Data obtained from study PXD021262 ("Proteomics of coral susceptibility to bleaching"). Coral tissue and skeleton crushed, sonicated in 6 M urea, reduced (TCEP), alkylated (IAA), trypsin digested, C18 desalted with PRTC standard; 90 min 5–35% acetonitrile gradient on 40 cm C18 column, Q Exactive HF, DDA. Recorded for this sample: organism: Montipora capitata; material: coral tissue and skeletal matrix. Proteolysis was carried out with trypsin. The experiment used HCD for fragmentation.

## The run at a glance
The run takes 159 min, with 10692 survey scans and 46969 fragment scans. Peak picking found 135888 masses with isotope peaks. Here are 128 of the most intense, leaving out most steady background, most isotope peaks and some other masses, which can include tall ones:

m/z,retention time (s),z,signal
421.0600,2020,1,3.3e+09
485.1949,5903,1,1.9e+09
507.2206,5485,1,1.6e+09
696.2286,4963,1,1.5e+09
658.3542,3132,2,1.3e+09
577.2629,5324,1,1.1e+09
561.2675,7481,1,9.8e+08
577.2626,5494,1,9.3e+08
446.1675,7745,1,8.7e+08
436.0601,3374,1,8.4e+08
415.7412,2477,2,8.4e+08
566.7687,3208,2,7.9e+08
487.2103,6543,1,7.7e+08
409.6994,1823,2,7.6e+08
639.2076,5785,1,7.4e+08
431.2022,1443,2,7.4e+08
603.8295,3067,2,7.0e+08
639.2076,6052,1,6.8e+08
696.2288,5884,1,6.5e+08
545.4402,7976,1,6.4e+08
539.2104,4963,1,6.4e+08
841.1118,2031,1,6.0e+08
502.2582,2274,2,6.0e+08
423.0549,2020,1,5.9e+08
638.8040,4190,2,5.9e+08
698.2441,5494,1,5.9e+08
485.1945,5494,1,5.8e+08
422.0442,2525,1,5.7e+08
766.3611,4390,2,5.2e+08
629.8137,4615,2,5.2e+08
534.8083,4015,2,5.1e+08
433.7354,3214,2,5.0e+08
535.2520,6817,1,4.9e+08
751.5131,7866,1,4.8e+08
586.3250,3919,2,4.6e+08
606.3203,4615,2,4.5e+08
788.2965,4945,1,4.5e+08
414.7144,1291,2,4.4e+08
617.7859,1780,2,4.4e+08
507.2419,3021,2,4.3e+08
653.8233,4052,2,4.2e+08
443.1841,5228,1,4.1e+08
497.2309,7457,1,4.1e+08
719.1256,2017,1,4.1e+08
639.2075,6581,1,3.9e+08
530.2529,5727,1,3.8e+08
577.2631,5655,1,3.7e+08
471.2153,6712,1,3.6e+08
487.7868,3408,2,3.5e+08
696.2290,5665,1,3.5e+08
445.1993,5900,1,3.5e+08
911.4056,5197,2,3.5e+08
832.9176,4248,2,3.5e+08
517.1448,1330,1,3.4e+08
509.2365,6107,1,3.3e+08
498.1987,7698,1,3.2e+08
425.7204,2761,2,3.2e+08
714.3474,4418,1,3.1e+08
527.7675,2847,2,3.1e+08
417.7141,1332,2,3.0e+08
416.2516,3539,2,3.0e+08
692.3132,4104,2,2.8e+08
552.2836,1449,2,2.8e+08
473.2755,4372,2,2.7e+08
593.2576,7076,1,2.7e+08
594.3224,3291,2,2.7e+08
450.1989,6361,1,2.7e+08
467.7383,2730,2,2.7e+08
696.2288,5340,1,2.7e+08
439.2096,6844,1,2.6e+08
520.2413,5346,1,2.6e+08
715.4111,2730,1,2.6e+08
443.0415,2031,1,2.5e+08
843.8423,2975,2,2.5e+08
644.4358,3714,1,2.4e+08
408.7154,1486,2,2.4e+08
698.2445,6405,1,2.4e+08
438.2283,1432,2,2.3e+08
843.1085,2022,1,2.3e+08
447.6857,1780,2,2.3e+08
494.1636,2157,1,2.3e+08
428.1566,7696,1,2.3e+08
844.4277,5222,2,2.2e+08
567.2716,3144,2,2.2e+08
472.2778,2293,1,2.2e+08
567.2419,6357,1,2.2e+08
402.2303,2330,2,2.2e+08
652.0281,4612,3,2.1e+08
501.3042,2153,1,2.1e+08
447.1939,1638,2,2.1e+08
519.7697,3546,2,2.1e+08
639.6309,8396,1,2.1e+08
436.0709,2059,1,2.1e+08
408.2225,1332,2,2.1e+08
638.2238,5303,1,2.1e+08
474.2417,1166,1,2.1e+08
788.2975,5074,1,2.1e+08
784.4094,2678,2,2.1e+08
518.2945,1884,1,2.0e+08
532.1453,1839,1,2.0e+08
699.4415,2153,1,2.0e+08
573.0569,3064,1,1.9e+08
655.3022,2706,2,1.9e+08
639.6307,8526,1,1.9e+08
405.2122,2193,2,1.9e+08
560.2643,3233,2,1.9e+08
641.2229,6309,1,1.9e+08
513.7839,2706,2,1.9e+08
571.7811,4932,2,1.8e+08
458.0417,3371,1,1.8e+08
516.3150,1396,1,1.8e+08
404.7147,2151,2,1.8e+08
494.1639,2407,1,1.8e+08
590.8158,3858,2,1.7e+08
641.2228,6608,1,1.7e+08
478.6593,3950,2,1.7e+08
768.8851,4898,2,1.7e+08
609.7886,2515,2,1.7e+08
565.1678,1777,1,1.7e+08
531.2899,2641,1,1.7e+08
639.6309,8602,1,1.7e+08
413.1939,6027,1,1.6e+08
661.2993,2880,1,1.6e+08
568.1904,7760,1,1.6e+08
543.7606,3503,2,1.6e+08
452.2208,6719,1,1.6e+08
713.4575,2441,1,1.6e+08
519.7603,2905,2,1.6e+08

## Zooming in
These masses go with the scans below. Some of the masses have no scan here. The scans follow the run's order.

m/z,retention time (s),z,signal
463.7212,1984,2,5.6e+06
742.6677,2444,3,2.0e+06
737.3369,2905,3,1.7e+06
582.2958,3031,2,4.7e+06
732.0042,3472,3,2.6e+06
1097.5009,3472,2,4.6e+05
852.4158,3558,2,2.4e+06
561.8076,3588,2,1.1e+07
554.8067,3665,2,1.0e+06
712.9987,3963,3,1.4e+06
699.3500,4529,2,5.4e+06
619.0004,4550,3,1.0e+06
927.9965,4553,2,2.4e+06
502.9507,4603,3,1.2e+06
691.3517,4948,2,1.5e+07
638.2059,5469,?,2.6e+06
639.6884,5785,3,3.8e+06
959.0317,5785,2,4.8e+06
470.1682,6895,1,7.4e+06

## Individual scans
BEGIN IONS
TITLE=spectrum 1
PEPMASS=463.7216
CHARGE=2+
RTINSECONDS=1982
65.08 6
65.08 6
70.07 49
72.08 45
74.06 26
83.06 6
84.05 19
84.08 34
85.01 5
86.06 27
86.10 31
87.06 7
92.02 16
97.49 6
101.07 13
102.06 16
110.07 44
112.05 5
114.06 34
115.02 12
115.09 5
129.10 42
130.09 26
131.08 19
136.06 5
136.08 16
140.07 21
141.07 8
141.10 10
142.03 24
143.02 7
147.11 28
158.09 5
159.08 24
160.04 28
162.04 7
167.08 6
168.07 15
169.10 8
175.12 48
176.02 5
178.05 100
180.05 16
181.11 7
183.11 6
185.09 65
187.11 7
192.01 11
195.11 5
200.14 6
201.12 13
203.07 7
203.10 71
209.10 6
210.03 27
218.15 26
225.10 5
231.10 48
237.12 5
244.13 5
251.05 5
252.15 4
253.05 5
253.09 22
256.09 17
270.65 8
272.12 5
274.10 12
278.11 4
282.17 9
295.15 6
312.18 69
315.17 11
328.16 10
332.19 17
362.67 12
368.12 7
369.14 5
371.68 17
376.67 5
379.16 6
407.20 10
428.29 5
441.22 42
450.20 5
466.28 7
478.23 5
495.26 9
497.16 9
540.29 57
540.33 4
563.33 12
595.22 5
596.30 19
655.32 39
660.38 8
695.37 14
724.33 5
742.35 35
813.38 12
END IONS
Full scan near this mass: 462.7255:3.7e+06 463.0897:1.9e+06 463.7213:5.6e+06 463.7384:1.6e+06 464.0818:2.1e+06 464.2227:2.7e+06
Likeliest peptide: unassigned

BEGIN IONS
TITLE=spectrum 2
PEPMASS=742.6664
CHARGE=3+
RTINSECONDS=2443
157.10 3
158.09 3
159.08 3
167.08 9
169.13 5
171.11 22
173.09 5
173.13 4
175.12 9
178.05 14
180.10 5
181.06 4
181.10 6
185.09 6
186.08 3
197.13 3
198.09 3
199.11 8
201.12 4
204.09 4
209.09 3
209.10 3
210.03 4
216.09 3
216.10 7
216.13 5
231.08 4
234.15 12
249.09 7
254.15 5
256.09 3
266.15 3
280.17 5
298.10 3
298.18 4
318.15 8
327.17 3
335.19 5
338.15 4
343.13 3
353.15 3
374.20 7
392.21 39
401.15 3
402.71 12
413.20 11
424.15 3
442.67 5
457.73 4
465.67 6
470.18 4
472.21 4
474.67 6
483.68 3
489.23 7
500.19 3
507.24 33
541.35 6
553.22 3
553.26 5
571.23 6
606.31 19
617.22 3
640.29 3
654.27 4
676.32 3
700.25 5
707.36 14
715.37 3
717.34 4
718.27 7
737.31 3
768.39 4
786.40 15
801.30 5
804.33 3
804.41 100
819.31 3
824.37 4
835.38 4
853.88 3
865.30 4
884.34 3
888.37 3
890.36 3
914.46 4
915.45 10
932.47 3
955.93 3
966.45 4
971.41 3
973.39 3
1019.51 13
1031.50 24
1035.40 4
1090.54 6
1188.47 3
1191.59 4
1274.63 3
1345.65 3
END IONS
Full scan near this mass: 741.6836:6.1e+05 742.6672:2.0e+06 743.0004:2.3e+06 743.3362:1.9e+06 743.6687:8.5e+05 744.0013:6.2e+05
Likeliest peptide: GLM(+15.99)TTC(+57.02)HAM(+15.99)TASQPTVDGTSK (prob. 0.99)
Peak labels: 159.08 (int(AS)), 171.11 (b2), 173.09 (int(TA)), 173.13 (int(TV-CO)), 181.10 (int(PT-H2O)), 198.09 (int(SQ-H2O)), 199.11 (int(PT)), 201.12 (int(TV)), 209.10 (int(HA)), 216.10 (int(SQ)), 216.13 (y2-H2O), 231.08 (int(M(+15.99)T-H2O)), 234.15 (y2), 249.09 (int(M(+15.99)T)), 254.15 (b3-CH4SO), 280.17 (int(PTV-H2O)), 298.10 (int(C(+57.02)H)), 298.18 (int(PTV)), 318.15 (b3), 327.17 (int(QPT)), 335.19 (y3), 374.20 (y4-H2O), 392.21 (y4), 402.71 (y8^2), 413.20 (int(PTVD)), 457.73 (y9-H2O^2), 470.18 (int(TC(+57.02)HA)), 489.23 (y5-H2O), 500.19 (int(TTC(+57.02)H)), 507.24 (y5), 606.31 (y6), 707.36 (y7), 786.40 (y8-H2O), 804.41 (y8), 824.37 (b8-CH4SO), 853.88 (y16^2), 888.37 (b8), 914.46 (y9-H2O), 915.45 (y9-NH3), 932.47 (y9), 971.41 (b9-CH4SO), 1019.51 (y10), 1035.40 (b9), 1090.54 (y11), 1191.59 (y12), 1274.63 (y13-CH4SO), 1345.65 (y14-CH4SO)

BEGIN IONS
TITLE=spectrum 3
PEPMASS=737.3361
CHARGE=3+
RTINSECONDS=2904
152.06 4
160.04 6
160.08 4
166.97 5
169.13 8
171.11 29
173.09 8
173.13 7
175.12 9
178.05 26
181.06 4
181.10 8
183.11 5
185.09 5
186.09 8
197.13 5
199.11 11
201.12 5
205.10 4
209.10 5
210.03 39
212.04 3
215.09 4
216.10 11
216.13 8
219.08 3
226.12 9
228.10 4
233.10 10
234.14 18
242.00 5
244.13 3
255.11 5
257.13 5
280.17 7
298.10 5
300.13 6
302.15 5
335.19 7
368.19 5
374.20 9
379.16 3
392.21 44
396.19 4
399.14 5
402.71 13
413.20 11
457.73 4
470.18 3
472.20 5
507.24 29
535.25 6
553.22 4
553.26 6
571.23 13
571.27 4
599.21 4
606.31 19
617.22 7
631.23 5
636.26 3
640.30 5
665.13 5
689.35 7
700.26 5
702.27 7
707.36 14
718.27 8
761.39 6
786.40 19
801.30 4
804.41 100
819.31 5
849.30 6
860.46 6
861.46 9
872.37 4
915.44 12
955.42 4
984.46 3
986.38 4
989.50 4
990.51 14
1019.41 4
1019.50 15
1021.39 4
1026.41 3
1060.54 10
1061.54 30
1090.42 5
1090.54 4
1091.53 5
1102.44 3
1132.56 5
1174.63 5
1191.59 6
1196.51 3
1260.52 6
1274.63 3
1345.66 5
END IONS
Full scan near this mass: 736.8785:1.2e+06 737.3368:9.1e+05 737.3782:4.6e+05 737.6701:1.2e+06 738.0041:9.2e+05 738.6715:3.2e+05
Against scan 2, this peptide measures about 15.99 Da lighter. Shared peaks include that scan's y5, y6, y7, y8, y8^2, y10, y11 and y12. Moved by the same mass: that scan's b3 to 302.15, b8 to 872.37, b9 to 1019.41.
Likeliest peptide: GLMTTC(+57.02)HAM(+15.99)TASQPTVDGTSK (prob. 0.98)
Peak labels: 171.11 (b2), 173.09 (int(TA)), 173.13 (int(TV-CO)), 181.10 (int(PT-H2O)), 183.11 (int(TV-H2O)), 199.11 (int(PT)), 201.12 (int(TV)), 205.10 (int(MT-CO)), 209.10 (int(HA)), 215.09 (int(MT-H2O)), 216.10 (int(SQ)), 216.13 (y2-H2O), 219.08 (int(AM(+15.99))), 226.12 (int(QP)), 233.10 (int(MT)), 234.14 (y2), 298.10 (int(C(+57.02)H)), 302.15 (b3), 335.19 (y3), 374.20 (y4-H2O), 392.21 (y4), 399.14 (int(TC(+57.02)H)), 402.71 (y8^2), 413.20 (int(PTVD)), 457.73 (y9-H2O^2), 470.18 (int(TC(+57.02)HA)), 507.24 (y5), 571.27 (int(PTVDGT)), 606.31 (y6), 689.35 (y7-H2O), 707.36 (y7), 786.40 (y8-H2O), 804.41 (y8), 872.37 (b8), 915.44 (y9-NH3), 955.42 (b9-CH4SO), 1019.41 (b9), 1019.50 (y10), 1090.54 (y11), 1091.53 (y11 13C), 1102.44 (b10-H2O), 1191.59 (y12), 1260.52 (b12-H2O), 1274.63 (y13-CH4SO), 1345.66 (y14-CH4SO)

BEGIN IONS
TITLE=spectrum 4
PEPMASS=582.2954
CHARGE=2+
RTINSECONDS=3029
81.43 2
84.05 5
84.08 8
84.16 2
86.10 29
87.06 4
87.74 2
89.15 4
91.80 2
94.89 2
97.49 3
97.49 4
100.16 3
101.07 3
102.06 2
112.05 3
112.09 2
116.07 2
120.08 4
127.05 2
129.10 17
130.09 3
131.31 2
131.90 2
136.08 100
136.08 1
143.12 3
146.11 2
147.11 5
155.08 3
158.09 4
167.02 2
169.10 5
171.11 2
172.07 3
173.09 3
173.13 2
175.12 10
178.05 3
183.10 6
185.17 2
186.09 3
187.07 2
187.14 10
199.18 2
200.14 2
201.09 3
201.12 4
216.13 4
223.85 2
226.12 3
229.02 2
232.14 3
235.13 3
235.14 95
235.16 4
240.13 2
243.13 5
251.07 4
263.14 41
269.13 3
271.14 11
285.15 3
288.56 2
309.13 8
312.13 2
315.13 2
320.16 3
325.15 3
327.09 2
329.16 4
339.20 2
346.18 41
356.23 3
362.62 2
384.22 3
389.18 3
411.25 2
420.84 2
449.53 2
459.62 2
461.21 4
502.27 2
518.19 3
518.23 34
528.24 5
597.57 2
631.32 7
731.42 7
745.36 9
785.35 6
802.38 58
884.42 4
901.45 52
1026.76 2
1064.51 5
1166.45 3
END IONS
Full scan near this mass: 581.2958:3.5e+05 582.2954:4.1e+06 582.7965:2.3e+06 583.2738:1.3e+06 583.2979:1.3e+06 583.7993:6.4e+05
Likeliest peptide: VYVGNLGDNGR (prob. 0.99)
Peak labels: 86.10 (imm. L/I), 87.06 (imm. N), 112.09 (imm. R-NH3), 136.08 (imm. Y), 143.12 (int(LG-CO)), 158.09 (y1-NH3), 171.11 (int(LG)), 172.07 (int(GN)), 175.12 (y1), 232.14 (y2), 235.14 (a2), 263.14 (b2), 271.14 (int(VGN)), 285.15 (int(GNL)), 320.16 (int(YVG)), 329.16 (y3-NH3), 346.18 (y3), 384.22 (int(VGNL)), 461.21 (y4), 518.23 (y5), 631.32 (y6), 745.36 (y7), 785.35 (y8-NH3), 802.38 (y8), 884.42 (y9-NH3), 901.45 (y9), 1064.51 (y10)

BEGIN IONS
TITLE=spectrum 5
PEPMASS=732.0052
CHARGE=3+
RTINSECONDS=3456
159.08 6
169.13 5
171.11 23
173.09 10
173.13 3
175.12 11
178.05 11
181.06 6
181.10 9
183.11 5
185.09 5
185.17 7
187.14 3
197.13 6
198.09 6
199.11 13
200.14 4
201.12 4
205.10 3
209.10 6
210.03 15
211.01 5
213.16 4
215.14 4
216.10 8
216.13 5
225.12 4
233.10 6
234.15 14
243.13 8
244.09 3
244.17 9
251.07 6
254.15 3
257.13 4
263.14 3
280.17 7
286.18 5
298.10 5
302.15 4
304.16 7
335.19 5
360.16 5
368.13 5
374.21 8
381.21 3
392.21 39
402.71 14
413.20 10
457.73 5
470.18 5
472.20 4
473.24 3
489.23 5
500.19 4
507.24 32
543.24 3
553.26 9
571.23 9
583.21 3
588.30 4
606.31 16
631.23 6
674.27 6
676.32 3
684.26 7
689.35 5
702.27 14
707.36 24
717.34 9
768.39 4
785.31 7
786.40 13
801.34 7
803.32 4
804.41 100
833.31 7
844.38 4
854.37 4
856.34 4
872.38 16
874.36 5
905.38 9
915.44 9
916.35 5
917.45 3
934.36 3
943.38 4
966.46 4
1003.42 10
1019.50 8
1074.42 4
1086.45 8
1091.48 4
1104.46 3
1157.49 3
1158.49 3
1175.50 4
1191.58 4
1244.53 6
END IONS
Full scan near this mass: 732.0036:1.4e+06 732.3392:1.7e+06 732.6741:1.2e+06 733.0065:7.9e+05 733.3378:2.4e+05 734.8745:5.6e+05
Relative to scan 3, the neutral mass is about 15.99 Da lighter. Recurring here: scan 3's y4, y5, y6, y7, y8, y8^2, y10 and y12. Moved by the same mass: scan 3's b9 to 1003.42.
Likeliest peptide: GLMTTC(+57.02)HAMTASQPTVDGTSK (prob. 0.99)
Peak labels: 159.08 (int(AS)), 171.11 (b2), 173.09 (int(TA)), 173.13 (int(TV-CO)), 181.10 (int(PT-H2O)), 183.11 (int(TV-H2O)), 198.09 (int(SQ-H2O)), 199.11 (int(PT)), 201.12 (int(TV)), 205.10 (int(MT-CO)), 209.10 (int(HA)), 216.10 (int(SQ)), 216.13 (y2-H2O), 233.10 (int(MT)), 234.15 (y2), 298.10 (int(C(+57.02)H)), 302.15 (b3), 335.19 (y3), 374.21 (y4-H2O), 392.21 (y4), 402.71 (y8^2), 413.20 (int(PTVD)), 457.73 (y9-H2O^2), 470.18 (int(TC(+57.02)HA)), 489.23 (y5-H2O), 500.19 (int(TTC(+57.02)H)), 507.24 (y5), 588.30 (y6-H2O), 606.31 (y6), 689.35 (y7-H2O), 707.36 (y7), 786.40 (y8-H2O), 801.34 (b7), 804.41 (y8), 844.38 (b16^2), 854.37 (b8-H2O), 872.38 (b8), 915.44 (y9-NH3), 1003.42 (b9), 1019.50 (y10), 1086.45 (b10-H2O), 1104.46 (b10), 1157.49 (b11-H2O), 1158.49 (b11-H2O 13C), 1175.50 (b11), 1191.58 (y12), 1244.53 (b12-H2O)

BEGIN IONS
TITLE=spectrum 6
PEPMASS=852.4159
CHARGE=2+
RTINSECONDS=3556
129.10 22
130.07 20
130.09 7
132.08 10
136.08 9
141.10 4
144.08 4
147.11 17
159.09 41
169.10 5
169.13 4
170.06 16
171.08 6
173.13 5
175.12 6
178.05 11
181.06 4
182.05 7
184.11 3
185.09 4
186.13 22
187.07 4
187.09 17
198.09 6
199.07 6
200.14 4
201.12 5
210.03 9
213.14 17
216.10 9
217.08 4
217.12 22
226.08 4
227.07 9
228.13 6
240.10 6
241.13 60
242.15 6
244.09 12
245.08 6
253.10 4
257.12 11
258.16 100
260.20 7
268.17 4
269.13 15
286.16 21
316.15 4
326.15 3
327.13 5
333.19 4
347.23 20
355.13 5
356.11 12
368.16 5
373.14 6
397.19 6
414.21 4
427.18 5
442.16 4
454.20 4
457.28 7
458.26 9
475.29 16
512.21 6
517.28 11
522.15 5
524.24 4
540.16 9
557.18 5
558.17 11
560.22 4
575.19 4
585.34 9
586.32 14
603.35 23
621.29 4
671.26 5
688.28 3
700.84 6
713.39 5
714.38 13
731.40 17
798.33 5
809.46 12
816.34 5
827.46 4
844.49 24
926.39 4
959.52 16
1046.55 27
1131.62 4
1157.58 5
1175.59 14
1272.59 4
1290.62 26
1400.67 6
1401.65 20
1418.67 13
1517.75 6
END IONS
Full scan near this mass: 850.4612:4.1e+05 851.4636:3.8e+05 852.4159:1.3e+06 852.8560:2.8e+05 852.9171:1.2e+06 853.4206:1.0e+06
Likeliest peptide: WVQDESDLQQQSLK (prob. 0.99)
Peak labels: 129.10 (y1-H2O), 130.09 (y1-NH3), 147.11 (y1), 159.09 (imm. W), 173.13 (int(SL-CO)), 198.09 (int(QS-H2O)), 199.07 (int(ES-H2O)), 200.14 (int(VQ-CO)), 201.12 (int(SL)), 216.10 (int(QS)), 217.08 (int(ES)), 227.07 (int(DE-H2O)), 228.13 (int(VQ)), 242.15 (int(LQ)), 244.09 (int(QD)), 245.08 (int(DE)), 257.12 (int(QQ)), 258.16 (a2), 260.20 (y2), 286.16 (b2), 316.15 (int(SDL)), 347.23 (y3), 355.13 (int(QDE-H2O)), 373.14 (int(QDE)), 397.19 (b3-NH3), 414.21 (b3), 457.28 (y4-H2O), 458.26 (y4-NH3), 475.29 (y4), 512.21 (b4-NH3), 585.34 (y5-H2O), 586.32 (y5-NH3), 603.35 (y5), 700.84 (y12-H2O^2), 713.39 (y6-H2O), 714.38 (y6-NH3), 731.40 (y6), 827.46 (y7-NH3), 844.49 (y7), 959.52 (y8), 1046.55 (y9), 1157.58 (y10-H2O), 1175.59 (y10), 1290.62 (y11), 1400.67 (y12-H2O), 1401.65 (y12-NH3), 1418.67 (y12), 1517.75 (y13)

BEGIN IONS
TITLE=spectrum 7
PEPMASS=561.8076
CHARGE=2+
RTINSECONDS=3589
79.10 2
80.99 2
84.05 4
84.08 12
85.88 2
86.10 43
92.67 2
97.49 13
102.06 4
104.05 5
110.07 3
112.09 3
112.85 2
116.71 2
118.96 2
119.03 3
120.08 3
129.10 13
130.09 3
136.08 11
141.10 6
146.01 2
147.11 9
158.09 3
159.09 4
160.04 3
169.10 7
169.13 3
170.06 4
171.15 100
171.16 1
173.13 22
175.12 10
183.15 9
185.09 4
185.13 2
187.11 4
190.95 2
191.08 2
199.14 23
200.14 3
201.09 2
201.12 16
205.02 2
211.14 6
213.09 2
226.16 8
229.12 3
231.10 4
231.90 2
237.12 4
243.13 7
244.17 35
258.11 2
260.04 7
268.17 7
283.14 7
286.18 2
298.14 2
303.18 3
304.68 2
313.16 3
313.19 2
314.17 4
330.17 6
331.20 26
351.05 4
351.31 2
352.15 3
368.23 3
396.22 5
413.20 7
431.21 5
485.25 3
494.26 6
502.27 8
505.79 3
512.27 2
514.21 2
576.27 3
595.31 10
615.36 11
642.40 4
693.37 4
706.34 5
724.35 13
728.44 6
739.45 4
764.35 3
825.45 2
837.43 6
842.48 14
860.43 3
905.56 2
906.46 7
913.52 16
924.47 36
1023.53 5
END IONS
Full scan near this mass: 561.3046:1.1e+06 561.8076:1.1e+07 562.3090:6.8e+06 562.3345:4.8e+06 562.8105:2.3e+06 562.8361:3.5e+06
Likeliest peptide: VVSLETYSPK (prob. 0.99)
Peak labels: 84.05 (imm. E-H2O), 84.08 (imm. K-NH3), 86.10 (imm. L/I), 102.06 (imm. E), 129.10 (y1-H2O), 130.09 (y1-NH3), 136.08 (imm. Y), 147.11 (y1), 169.10 (int(VS-H2O)), 171.15 (a2), 173.13 (int(SL-CO)), 185.09 (int(SP)), 187.11 (int(VS)), 199.14 (b2), 201.12 (int(SL)), 213.09 (int(ET-H2O)), 226.16 (y2-H2O), 231.10 (int(ET)), 243.13 (int(LE)), 244.17 (y2), 268.17 (b3-H2O), 286.18 (b3), 313.19 (y3-H2O), 314.17 (y3-NH3), 330.17 (int(SLE)), 331.20 (y3), 352.15 (int(TYS)), 431.21 (int(SLET)), 494.26 (y4), 512.27 (y9^2), 595.31 (y5), 706.34 (y6-H2O), 724.35 (y6), 837.43 (y7), 906.46 (y8-H2O), 924.47 (y8), 1023.53 (y9)

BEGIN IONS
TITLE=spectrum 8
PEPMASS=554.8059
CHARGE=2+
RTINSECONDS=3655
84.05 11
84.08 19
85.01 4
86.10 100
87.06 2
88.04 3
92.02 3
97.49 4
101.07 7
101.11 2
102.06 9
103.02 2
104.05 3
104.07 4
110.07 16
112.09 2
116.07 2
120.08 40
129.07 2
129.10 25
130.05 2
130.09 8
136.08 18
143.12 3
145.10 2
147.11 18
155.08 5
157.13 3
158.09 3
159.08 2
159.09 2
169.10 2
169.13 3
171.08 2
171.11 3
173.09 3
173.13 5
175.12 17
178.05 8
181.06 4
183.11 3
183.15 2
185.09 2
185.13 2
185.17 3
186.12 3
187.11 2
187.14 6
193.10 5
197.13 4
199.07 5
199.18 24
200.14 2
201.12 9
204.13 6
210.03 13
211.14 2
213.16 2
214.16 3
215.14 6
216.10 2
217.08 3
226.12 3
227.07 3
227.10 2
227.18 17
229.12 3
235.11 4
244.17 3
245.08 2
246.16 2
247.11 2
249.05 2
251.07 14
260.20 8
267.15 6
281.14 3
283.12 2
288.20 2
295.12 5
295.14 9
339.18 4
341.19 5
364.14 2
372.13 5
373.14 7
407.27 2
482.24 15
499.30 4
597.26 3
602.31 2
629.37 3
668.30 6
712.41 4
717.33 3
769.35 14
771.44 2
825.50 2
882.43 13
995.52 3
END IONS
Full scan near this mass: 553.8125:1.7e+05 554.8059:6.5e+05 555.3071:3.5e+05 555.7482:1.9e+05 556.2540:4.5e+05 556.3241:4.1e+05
Likeliest peptide: ILITADGSYR (prob. 0.99)
Peak labels: 86.10 (imm. L/I), 88.04 (imm. D), 112.09 (imm. R-NH3), 136.08 (imm. Y), 158.09 (y1-NH3), 175.12 (y1), 199.18 (a2), 227.18 (b2), 482.24 (y4), 597.26 (y5), 668.30 (y6), 769.35 (y7), 882.43 (y8), 995.52 (y9)

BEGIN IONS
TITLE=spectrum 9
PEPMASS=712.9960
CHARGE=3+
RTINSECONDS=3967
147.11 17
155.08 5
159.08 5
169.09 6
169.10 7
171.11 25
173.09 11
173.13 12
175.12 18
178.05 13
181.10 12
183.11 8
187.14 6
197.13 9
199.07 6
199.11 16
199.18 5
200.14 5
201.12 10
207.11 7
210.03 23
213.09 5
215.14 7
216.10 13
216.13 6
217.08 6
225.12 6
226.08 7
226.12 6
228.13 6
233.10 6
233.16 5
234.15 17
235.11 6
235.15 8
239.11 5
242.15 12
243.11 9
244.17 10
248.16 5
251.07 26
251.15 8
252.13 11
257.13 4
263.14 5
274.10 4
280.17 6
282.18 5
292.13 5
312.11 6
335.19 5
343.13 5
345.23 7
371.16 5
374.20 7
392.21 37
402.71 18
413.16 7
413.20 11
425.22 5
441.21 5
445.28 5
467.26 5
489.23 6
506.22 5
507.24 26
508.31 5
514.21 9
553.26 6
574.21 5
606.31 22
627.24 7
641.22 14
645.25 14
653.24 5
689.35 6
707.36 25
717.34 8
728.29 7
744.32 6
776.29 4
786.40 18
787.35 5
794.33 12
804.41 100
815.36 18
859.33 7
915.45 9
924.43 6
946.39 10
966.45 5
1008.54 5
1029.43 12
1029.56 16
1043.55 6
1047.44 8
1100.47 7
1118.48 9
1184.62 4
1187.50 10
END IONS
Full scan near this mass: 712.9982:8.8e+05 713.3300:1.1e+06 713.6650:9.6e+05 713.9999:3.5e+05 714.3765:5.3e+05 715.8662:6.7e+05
Relative to scan 5, the neutral mass is about 57.03 Da lighter. The peaks in common include scan 5's y2, y3, y4, y5, y6, y7, y8 and y8^2. Moved by the same mass: scan 5's b7 to 744.32, b8 to 815.36, b9 to 946.39, b10 to 1047.44, b11 to 1118.48.
Likeliest peptide: GLMTTCHAMTASQPTVDGTSK (prob. 0.99)
Peak labels: 147.11 (y1), 155.08 (int(TA-H2O)), 159.08 (int(AS)), 171.11 (b2), 173.09 (int(TA)), 173.13 (int(TV-CO)), 181.10 (int(PT-H2O)), 183.11 (int(TV-H2O)), 199.11 (int(PT)), 201.12 (int(TV)), 216.10 (int(SQ)), 216.13 (y2-H2O), 226.12 (int(QP)), 233.10 (int(MT)), 234.15 (y2), 274.10 (int(DGT)), 312.11 (int(CHA)), 335.19 (y3), 374.20 (y4-H2O), 392.21 (y4), 402.71 (y8^2), 413.16 (int(TCHA)), 413.20 (int(PTVD)), 489.23 (y5-H2O), 507.24 (y5), 606.31 (y6), 689.35 (y7-H2O), 707.36 (y7), 744.32 (b7), 786.40 (y8-H2O), 804.41 (y8), 815.36 (b8), 915.45 (y9-NH3), 946.39 (b9), 1029.43 (b10-H2O), 1047.44 (b10), 1100.47 (b11-H2O), 1118.48 (b11), 1187.50 (b12-H2O)

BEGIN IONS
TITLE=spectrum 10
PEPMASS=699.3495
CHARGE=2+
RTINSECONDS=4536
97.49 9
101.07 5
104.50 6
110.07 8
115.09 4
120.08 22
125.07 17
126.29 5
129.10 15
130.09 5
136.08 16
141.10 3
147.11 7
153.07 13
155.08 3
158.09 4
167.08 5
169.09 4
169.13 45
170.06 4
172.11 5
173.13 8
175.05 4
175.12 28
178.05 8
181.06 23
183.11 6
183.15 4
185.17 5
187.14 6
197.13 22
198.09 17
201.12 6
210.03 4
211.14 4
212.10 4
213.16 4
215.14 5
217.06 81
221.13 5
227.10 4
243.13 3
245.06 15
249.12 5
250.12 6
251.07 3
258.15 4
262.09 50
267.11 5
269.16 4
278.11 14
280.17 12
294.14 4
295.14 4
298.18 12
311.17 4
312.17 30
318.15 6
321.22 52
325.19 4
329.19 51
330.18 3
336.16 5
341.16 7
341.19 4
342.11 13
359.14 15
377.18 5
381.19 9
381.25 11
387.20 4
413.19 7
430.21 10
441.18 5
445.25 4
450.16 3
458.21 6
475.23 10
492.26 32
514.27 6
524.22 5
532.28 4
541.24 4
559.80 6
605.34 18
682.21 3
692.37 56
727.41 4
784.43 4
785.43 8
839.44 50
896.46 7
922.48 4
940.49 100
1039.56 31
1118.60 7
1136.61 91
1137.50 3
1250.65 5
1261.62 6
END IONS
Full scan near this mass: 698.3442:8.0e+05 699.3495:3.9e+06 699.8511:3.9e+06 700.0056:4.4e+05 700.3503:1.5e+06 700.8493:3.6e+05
Likeliest peptide: M(+15.99)NPVTFTVYPGR (prob. 0.99)
Peak labels: 120.08 (imm. F), 136.08 (imm. Y), 155.08 (int(PG)), 158.09 (y1-NH3), 169.13 (int(PV-CO)), 173.13 (int(VT-CO)), 175.12 (y1), 183.11 (int(VT-H2O)), 197.13 (int(PV)), 198.09 (b2-CH4SO), 201.12 (int(VT)), 212.10 (int(NP)), 221.13 (int(TF-CO)), 245.06 (b2-NH3), 249.12 (int(TF)), 262.09 (b2), 280.17 (int(PVT-H2O)), 295.14 (b3-CH4SO), 298.18 (int(PVT)), 311.17 (int(NPV)), 312.17 (y3-NH3), 318.15 (int(YPG)), 329.19 (y3), 342.11 (b3-NH3), 359.14 (b3), 430.21 (a4), 441.18 (b4-NH3), 445.25 (int(PVTF)), 458.21 (b4), 475.23 (y4-NH3), 492.26 (y4), 541.24 (b5-H2O), 559.80 (y10-H2O^2), 692.37 (y6), 839.44 (y7), 922.48 (y8-H2O), 940.49 (y8), 1039.56 (y9), 1118.60 (y10-H2O), 1136.61 (y10), 1250.65 (y11)

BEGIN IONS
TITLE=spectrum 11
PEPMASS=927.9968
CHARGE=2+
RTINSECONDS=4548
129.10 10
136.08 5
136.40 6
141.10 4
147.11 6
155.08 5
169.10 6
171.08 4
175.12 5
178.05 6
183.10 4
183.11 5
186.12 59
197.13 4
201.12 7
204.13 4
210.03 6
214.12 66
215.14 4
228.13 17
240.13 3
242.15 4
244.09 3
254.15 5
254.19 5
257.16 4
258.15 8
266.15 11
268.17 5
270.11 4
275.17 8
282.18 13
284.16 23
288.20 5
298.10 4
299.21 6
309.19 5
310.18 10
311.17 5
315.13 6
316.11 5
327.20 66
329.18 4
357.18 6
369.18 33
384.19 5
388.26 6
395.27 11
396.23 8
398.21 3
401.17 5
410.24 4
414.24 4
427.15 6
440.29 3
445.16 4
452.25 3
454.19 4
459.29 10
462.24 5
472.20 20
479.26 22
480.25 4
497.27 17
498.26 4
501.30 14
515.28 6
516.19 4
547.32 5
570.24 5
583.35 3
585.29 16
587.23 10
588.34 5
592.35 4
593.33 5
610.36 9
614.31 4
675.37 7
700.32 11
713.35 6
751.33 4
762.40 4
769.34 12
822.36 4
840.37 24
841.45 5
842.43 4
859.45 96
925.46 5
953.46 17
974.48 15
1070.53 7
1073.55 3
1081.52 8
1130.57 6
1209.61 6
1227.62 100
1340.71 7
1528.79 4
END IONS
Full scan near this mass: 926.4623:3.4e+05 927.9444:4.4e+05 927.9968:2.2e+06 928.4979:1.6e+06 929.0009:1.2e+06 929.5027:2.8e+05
Likeliest peptide: NVLSTLPGVDPSSEAIQK (prob. 0.99)
Peak labels: 129.10 (y1-H2O), 147.11 (y1), 155.08 (int(PG)), 183.11 (int(LS-H2O)), 186.12 (a2), 197.13 (int(TL-H2O)), 201.12 (int(LS)), 214.12 (b2), 215.14 (int(TL)), 242.15 (int(IQ)), 254.15 (int(PGV)), 257.16 (y2-H2O), 258.15 (y2-NH3), 268.17 (int(LPG)), 275.17 (y2), 299.21 (a3), 309.19 (b3-H2O), 310.18 (b3-NH3), 327.20 (b3), 369.18 (int(PGVD)), 388.26 (y3), 396.23 (b4-H2O), 401.17 (int(PSSE)), 414.24 (b4), 459.29 (y4), 472.20 (int(PSSEA)), 497.27 (b5-H2O), 498.26 (b5-NH3), 515.28 (b5), 585.29 (int(PSSEAI)), 588.34 (y5), 610.36 (b6-H2O), 614.31 (y12^2), 675.37 (y6), 762.40 (y7), 841.45 (y8-H2O), 842.43 (y8-NH3), 859.45 (y8), 974.48 (y9), 1073.55 (y10), 1130.57 (y11), 1209.61 (y12-H2O), 1227.62 (y12), 1340.71 (y13), 1528.79 (y15)

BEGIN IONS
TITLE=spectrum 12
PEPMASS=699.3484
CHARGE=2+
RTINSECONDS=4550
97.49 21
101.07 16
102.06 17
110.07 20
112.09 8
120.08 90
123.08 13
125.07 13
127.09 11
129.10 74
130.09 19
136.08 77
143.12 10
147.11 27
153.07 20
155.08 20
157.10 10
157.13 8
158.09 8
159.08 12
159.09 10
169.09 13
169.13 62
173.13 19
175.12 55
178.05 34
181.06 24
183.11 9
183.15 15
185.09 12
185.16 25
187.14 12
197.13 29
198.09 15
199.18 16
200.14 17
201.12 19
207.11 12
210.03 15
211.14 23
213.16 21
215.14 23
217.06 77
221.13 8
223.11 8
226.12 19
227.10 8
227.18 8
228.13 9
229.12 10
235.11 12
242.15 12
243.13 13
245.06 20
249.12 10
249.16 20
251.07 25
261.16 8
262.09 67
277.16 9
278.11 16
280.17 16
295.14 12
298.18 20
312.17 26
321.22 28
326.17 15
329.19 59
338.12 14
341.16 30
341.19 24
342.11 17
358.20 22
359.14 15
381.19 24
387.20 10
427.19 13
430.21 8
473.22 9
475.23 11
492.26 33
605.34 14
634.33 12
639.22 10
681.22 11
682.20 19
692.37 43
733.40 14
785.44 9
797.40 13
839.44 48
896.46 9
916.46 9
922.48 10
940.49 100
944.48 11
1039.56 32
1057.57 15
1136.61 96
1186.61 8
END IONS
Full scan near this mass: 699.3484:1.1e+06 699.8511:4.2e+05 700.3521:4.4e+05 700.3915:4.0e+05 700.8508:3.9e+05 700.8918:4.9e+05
Same precursor as scan 10 and at about the same time. Shared peaks include that scan's y1, y3, y4, y6, y7, y8, y9 and y10.
Likeliest peptide: M(+15.99)NPVTFTVYPGR (prob. 0.99)
Peak labels: 112.09 (imm. R-NH3), 120.08 (imm. F), 136.08 (imm. Y), 158.09 (y1-NH3), 175.12 (y1), 198.09 (b2-CH4SO), 245.06 (b2-NH3), 262.09 (b2), 280.17 (int(PVT-H2O)), 295.14 (b3-CH4SO), 298.18 (int(PVT)), 312.17 (y3-NH3), 329.19 (y3), 342.11 (b3-NH3), 359.14 (b3), 475.23 (y4-NH3), 492.26 (y4), 692.37 (y6), 839.44 (y7), 922.48 (y8-H2O), 940.49 (y8), 1039.56 (y9), 1136.61 (y10)

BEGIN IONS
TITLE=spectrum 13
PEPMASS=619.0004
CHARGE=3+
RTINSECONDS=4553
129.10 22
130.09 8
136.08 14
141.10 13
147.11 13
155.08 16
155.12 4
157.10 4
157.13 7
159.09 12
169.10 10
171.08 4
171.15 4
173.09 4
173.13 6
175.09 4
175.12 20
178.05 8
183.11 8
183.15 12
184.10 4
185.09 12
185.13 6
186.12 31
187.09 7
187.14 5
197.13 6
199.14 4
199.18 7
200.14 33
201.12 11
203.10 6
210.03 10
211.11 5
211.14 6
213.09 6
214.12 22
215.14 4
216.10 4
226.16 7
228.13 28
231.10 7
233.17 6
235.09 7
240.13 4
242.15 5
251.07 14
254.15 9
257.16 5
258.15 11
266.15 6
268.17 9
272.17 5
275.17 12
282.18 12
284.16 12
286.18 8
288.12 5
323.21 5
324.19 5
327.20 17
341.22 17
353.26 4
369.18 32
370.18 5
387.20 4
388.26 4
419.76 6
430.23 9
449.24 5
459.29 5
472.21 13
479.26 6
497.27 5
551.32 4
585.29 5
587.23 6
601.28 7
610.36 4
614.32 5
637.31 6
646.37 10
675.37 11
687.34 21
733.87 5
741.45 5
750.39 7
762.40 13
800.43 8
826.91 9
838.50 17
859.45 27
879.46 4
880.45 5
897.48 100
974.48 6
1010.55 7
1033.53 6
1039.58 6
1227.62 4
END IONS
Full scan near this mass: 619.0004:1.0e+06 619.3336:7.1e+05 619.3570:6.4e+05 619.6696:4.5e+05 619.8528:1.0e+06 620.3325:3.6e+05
Same neutral mass as scan 11, at another charge and at about the same time. The peaks in common include scan 11's y3, y4, y6, y7, y8, y9, y12 and y12^2.
Likeliest peptide: NVLSTLPGVDPSSEAIQK (prob. 0.99)
Peak labels: 129.10 (y1-H2O), 130.09 (y1-NH3), 147.11 (y1), 186.12 (a2), 214.12 (b2), 254.15 (int(PGV)), 257.16 (y2-H2O), 258.15 (y2-NH3), 268.17 (int(LPG)), 275.17 (y2), 288.12 (int(SEA)), 327.20 (b3), 369.18 (int(PGVD)), 388.26 (y3), 430.23 (y8^2), 459.29 (y4), 472.21 (int(PSSEA)), 497.27 (b5-H2O), 585.29 (int(PSSEAI)), 610.36 (b6-H2O), 614.32 (y12^2), 675.37 (y6), 762.40 (y7), 859.45 (y8), 974.48 (y9), 1227.62 (y12)

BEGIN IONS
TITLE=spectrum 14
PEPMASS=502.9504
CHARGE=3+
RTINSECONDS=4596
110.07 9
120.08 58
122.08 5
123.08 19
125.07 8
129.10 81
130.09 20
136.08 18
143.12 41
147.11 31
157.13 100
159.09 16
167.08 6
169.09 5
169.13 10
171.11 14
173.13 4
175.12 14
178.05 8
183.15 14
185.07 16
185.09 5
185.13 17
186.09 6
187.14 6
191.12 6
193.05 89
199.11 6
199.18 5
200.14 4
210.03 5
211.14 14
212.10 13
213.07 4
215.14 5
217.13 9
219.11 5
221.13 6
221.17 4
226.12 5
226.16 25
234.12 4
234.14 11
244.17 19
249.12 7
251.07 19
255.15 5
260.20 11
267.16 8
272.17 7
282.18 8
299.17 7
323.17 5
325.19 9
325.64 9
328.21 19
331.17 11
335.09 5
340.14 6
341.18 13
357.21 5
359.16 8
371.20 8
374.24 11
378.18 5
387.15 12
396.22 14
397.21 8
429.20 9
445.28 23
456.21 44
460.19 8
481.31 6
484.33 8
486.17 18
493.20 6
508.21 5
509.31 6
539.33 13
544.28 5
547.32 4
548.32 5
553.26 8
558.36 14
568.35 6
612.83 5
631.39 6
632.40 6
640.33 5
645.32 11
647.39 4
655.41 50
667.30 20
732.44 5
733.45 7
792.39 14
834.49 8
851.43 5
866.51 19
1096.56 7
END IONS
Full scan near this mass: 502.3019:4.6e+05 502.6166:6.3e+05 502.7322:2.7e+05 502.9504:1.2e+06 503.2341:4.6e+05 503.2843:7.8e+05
Likeliest peptide: AIPKDDPNPLANLK as its M+1 isotope (prob. 0.99)
Peak labels: 129.10 (y1-H2O), 130.09 (y1-NH3), 147.11 (y1), 157.13 (a2), 185.13 (b2), 260.20 (y2), 282.18 (b3), 299.17 (int(LAN)), 325.19 (int(NPL)), 328.21 (y6^2), 341.18 (int(PKD)), 357.21 (y3-NH3), 359.16 (int(KDD)), 374.24 (y3), 396.22 (int(NPLA)), 445.28 (y4), 456.21 (int(PKDD)), 509.31 (int(PLANL)), 553.26 (int(PKDDP)), 558.36 (y5), 612.83 (y11^2), 640.33 (b6), 655.41 (y6), 667.30 (int(PKDDPN)), 851.43 (b8), 866.51 (y8), 1096.56 (y10)

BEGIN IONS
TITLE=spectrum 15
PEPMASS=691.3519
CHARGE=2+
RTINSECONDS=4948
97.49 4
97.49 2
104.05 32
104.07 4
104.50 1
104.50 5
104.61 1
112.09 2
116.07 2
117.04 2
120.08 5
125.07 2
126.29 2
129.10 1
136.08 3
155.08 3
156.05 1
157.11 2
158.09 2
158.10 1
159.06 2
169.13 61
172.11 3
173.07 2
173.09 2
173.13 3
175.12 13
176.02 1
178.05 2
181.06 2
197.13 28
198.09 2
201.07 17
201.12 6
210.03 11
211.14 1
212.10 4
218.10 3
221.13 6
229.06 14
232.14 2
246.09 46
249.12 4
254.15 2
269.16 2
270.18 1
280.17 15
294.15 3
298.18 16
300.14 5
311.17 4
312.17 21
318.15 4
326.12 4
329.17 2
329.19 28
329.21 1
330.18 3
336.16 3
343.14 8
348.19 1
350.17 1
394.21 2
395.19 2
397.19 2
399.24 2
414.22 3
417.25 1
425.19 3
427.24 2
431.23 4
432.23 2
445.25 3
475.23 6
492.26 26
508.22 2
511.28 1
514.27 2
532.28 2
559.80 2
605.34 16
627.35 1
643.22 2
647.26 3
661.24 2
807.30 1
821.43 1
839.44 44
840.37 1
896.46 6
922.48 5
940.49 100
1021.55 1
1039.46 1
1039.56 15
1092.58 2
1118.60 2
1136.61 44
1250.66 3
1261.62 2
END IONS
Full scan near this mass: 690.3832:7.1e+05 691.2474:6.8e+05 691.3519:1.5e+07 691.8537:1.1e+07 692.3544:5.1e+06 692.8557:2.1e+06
Compared with scan 12, the neutral mass is about 15.99 Da lighter. Shared peaks include that scan's y1, y3, y4, y7, y8, y9 and y10. Shifted by that mass: scan 12's b2 to 246.09, b3 to 343.14.
Likeliest peptide: MNPVTFTVYPGR (prob. 0.99)
Peak labels: 104.05 (imm. M), 112.09 (imm. R-NH3), 120.08 (imm. F), 136.08 (imm. Y), 155.08 (int(PG)), 157.11 (y1-H2O), 158.09 (y1-NH3), 169.13 (int(PV-CO)), 173.13 (int(VT-CO)), 175.12 (y1), 197.13 (int(PV)), 201.12 (int(VT)), 212.10 (int(NP)), 218.10 (a2), 221.13 (int(TF-CO)), 229.06 (b2-NH3), 232.14 (y2), 246.09 (b2), 249.12 (int(TF)), 280.17 (int(PVT-H2O)), 298.18 (int(PVT)), 311.17 (int(NPV)), 312.17 (y3-NH3), 318.15 (int(YPG)), 326.12 (b3-NH3), 329.19 (y3), 330.18 (int(VTF-H2O)), 343.14 (b3), 348.19 (int(VTF)), 350.17 (int(TFT)), 425.19 (b4-NH3), 445.25 (int(PVTF)), 475.23 (y4-NH3), 492.26 (y4), 511.28 (y9-H2O^2), 559.80 (y10-H2O^2), 821.43 (y7-H2O), 839.44 (y7), 922.48 (y8-H2O), 940.49 (y8), 1021.55 (y9-H2O), 1039.56 (y9), 1118.60 (y10-H2O), 1136.61 (y10), 1250.66 (y11)

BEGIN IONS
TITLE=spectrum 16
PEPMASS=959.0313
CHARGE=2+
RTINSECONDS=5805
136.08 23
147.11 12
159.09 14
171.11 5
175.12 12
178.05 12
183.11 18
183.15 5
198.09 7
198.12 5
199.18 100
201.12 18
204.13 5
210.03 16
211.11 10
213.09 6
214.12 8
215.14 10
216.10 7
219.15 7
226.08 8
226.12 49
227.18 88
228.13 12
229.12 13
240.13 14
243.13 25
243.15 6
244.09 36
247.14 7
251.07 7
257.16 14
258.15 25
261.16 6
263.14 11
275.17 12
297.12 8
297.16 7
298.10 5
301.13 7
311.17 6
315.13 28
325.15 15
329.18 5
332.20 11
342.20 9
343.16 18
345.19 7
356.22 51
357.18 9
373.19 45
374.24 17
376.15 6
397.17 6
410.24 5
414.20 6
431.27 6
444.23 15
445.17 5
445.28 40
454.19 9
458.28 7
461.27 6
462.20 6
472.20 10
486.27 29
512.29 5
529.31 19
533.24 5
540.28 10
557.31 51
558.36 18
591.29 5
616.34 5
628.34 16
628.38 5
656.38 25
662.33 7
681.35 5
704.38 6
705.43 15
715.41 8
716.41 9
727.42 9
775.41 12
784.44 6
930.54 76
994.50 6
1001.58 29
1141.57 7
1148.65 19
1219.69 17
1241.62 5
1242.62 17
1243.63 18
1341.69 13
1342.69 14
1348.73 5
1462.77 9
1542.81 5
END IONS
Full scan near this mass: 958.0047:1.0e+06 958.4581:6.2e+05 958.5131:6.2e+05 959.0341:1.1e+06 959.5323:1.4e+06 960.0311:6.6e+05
Likeliest peptide: LIEVNEAFAPQFLAVQK (prob. 0.99)
Peak labels: 147.11 (y1), 199.18 (a2), 227.18 (b2), 257.16 (y2-H2O), 258.15 (y2-NH3), 275.17 (y2), 297.12 (int(NEA-H2O)), 297.16 (int(APQ)), 315.13 (int(NEA)), 325.15 (int(EVN-H2O)), 332.20 (int(FLA)), 342.20 (int(IEV)), 343.16 (int(EVN)), 356.22 (b3), 373.19 (int(PQF)), 374.24 (y3), 414.20 (int(VNEA)), 431.27 (int(FLAV)), 444.23 (int(FAPQ)), 445.28 (y4), 462.20 (int(NEAF)), 472.20 (int(EVNE)), 486.27 (int(PQFL)), 557.31 (int(PQFLA)), 558.36 (y5), 656.38 (int(PQFLAV)), 681.35 (b6-NH3), 705.43 (y6), 930.54 (y8), 1001.58 (y9), 1148.65 (y10), 1219.69 (y11), 1341.69 (b12-H2O), 1342.69 (b12-H2O 13C), 1348.73 (y12), 1462.77 (y13)

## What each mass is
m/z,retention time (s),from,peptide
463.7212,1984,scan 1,unknown
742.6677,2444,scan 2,GLM(+15.99)TTC(+57.02)HAM(+15.99)TASQPTVDGTSK
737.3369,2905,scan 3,GLMTTC(+57.02)HAM(+15.99)TASQPTVDGTSK
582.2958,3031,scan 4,VYVGNLGDNGR
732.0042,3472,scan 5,GLMTTC(+57.02)HAMTASQPTVDGTSK
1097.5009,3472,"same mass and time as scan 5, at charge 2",GLMTTC(+57.02)HAMTASQPTVDGTSK
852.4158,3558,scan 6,WVQDESDLQQQSLK
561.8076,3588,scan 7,VVSLETYSPK
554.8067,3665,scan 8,ILITADGSYR
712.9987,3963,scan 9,GLMTTCHAMTASQPTVDGTSK
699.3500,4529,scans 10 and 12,M(+15.99)NPVTFTVYPGR
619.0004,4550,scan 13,NVLSTLPGVDPSSEAIQK
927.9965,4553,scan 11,NVLSTLPGVDPSSEAIQK
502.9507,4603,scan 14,AIPKDDPNPLANLK as its M+1 isotope
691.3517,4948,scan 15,MNPVTFTVYPGR
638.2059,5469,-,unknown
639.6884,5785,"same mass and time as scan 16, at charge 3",LIEVNEAFAPQFLAVQK
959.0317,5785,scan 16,LIEVNEAFAPQFLAVQK
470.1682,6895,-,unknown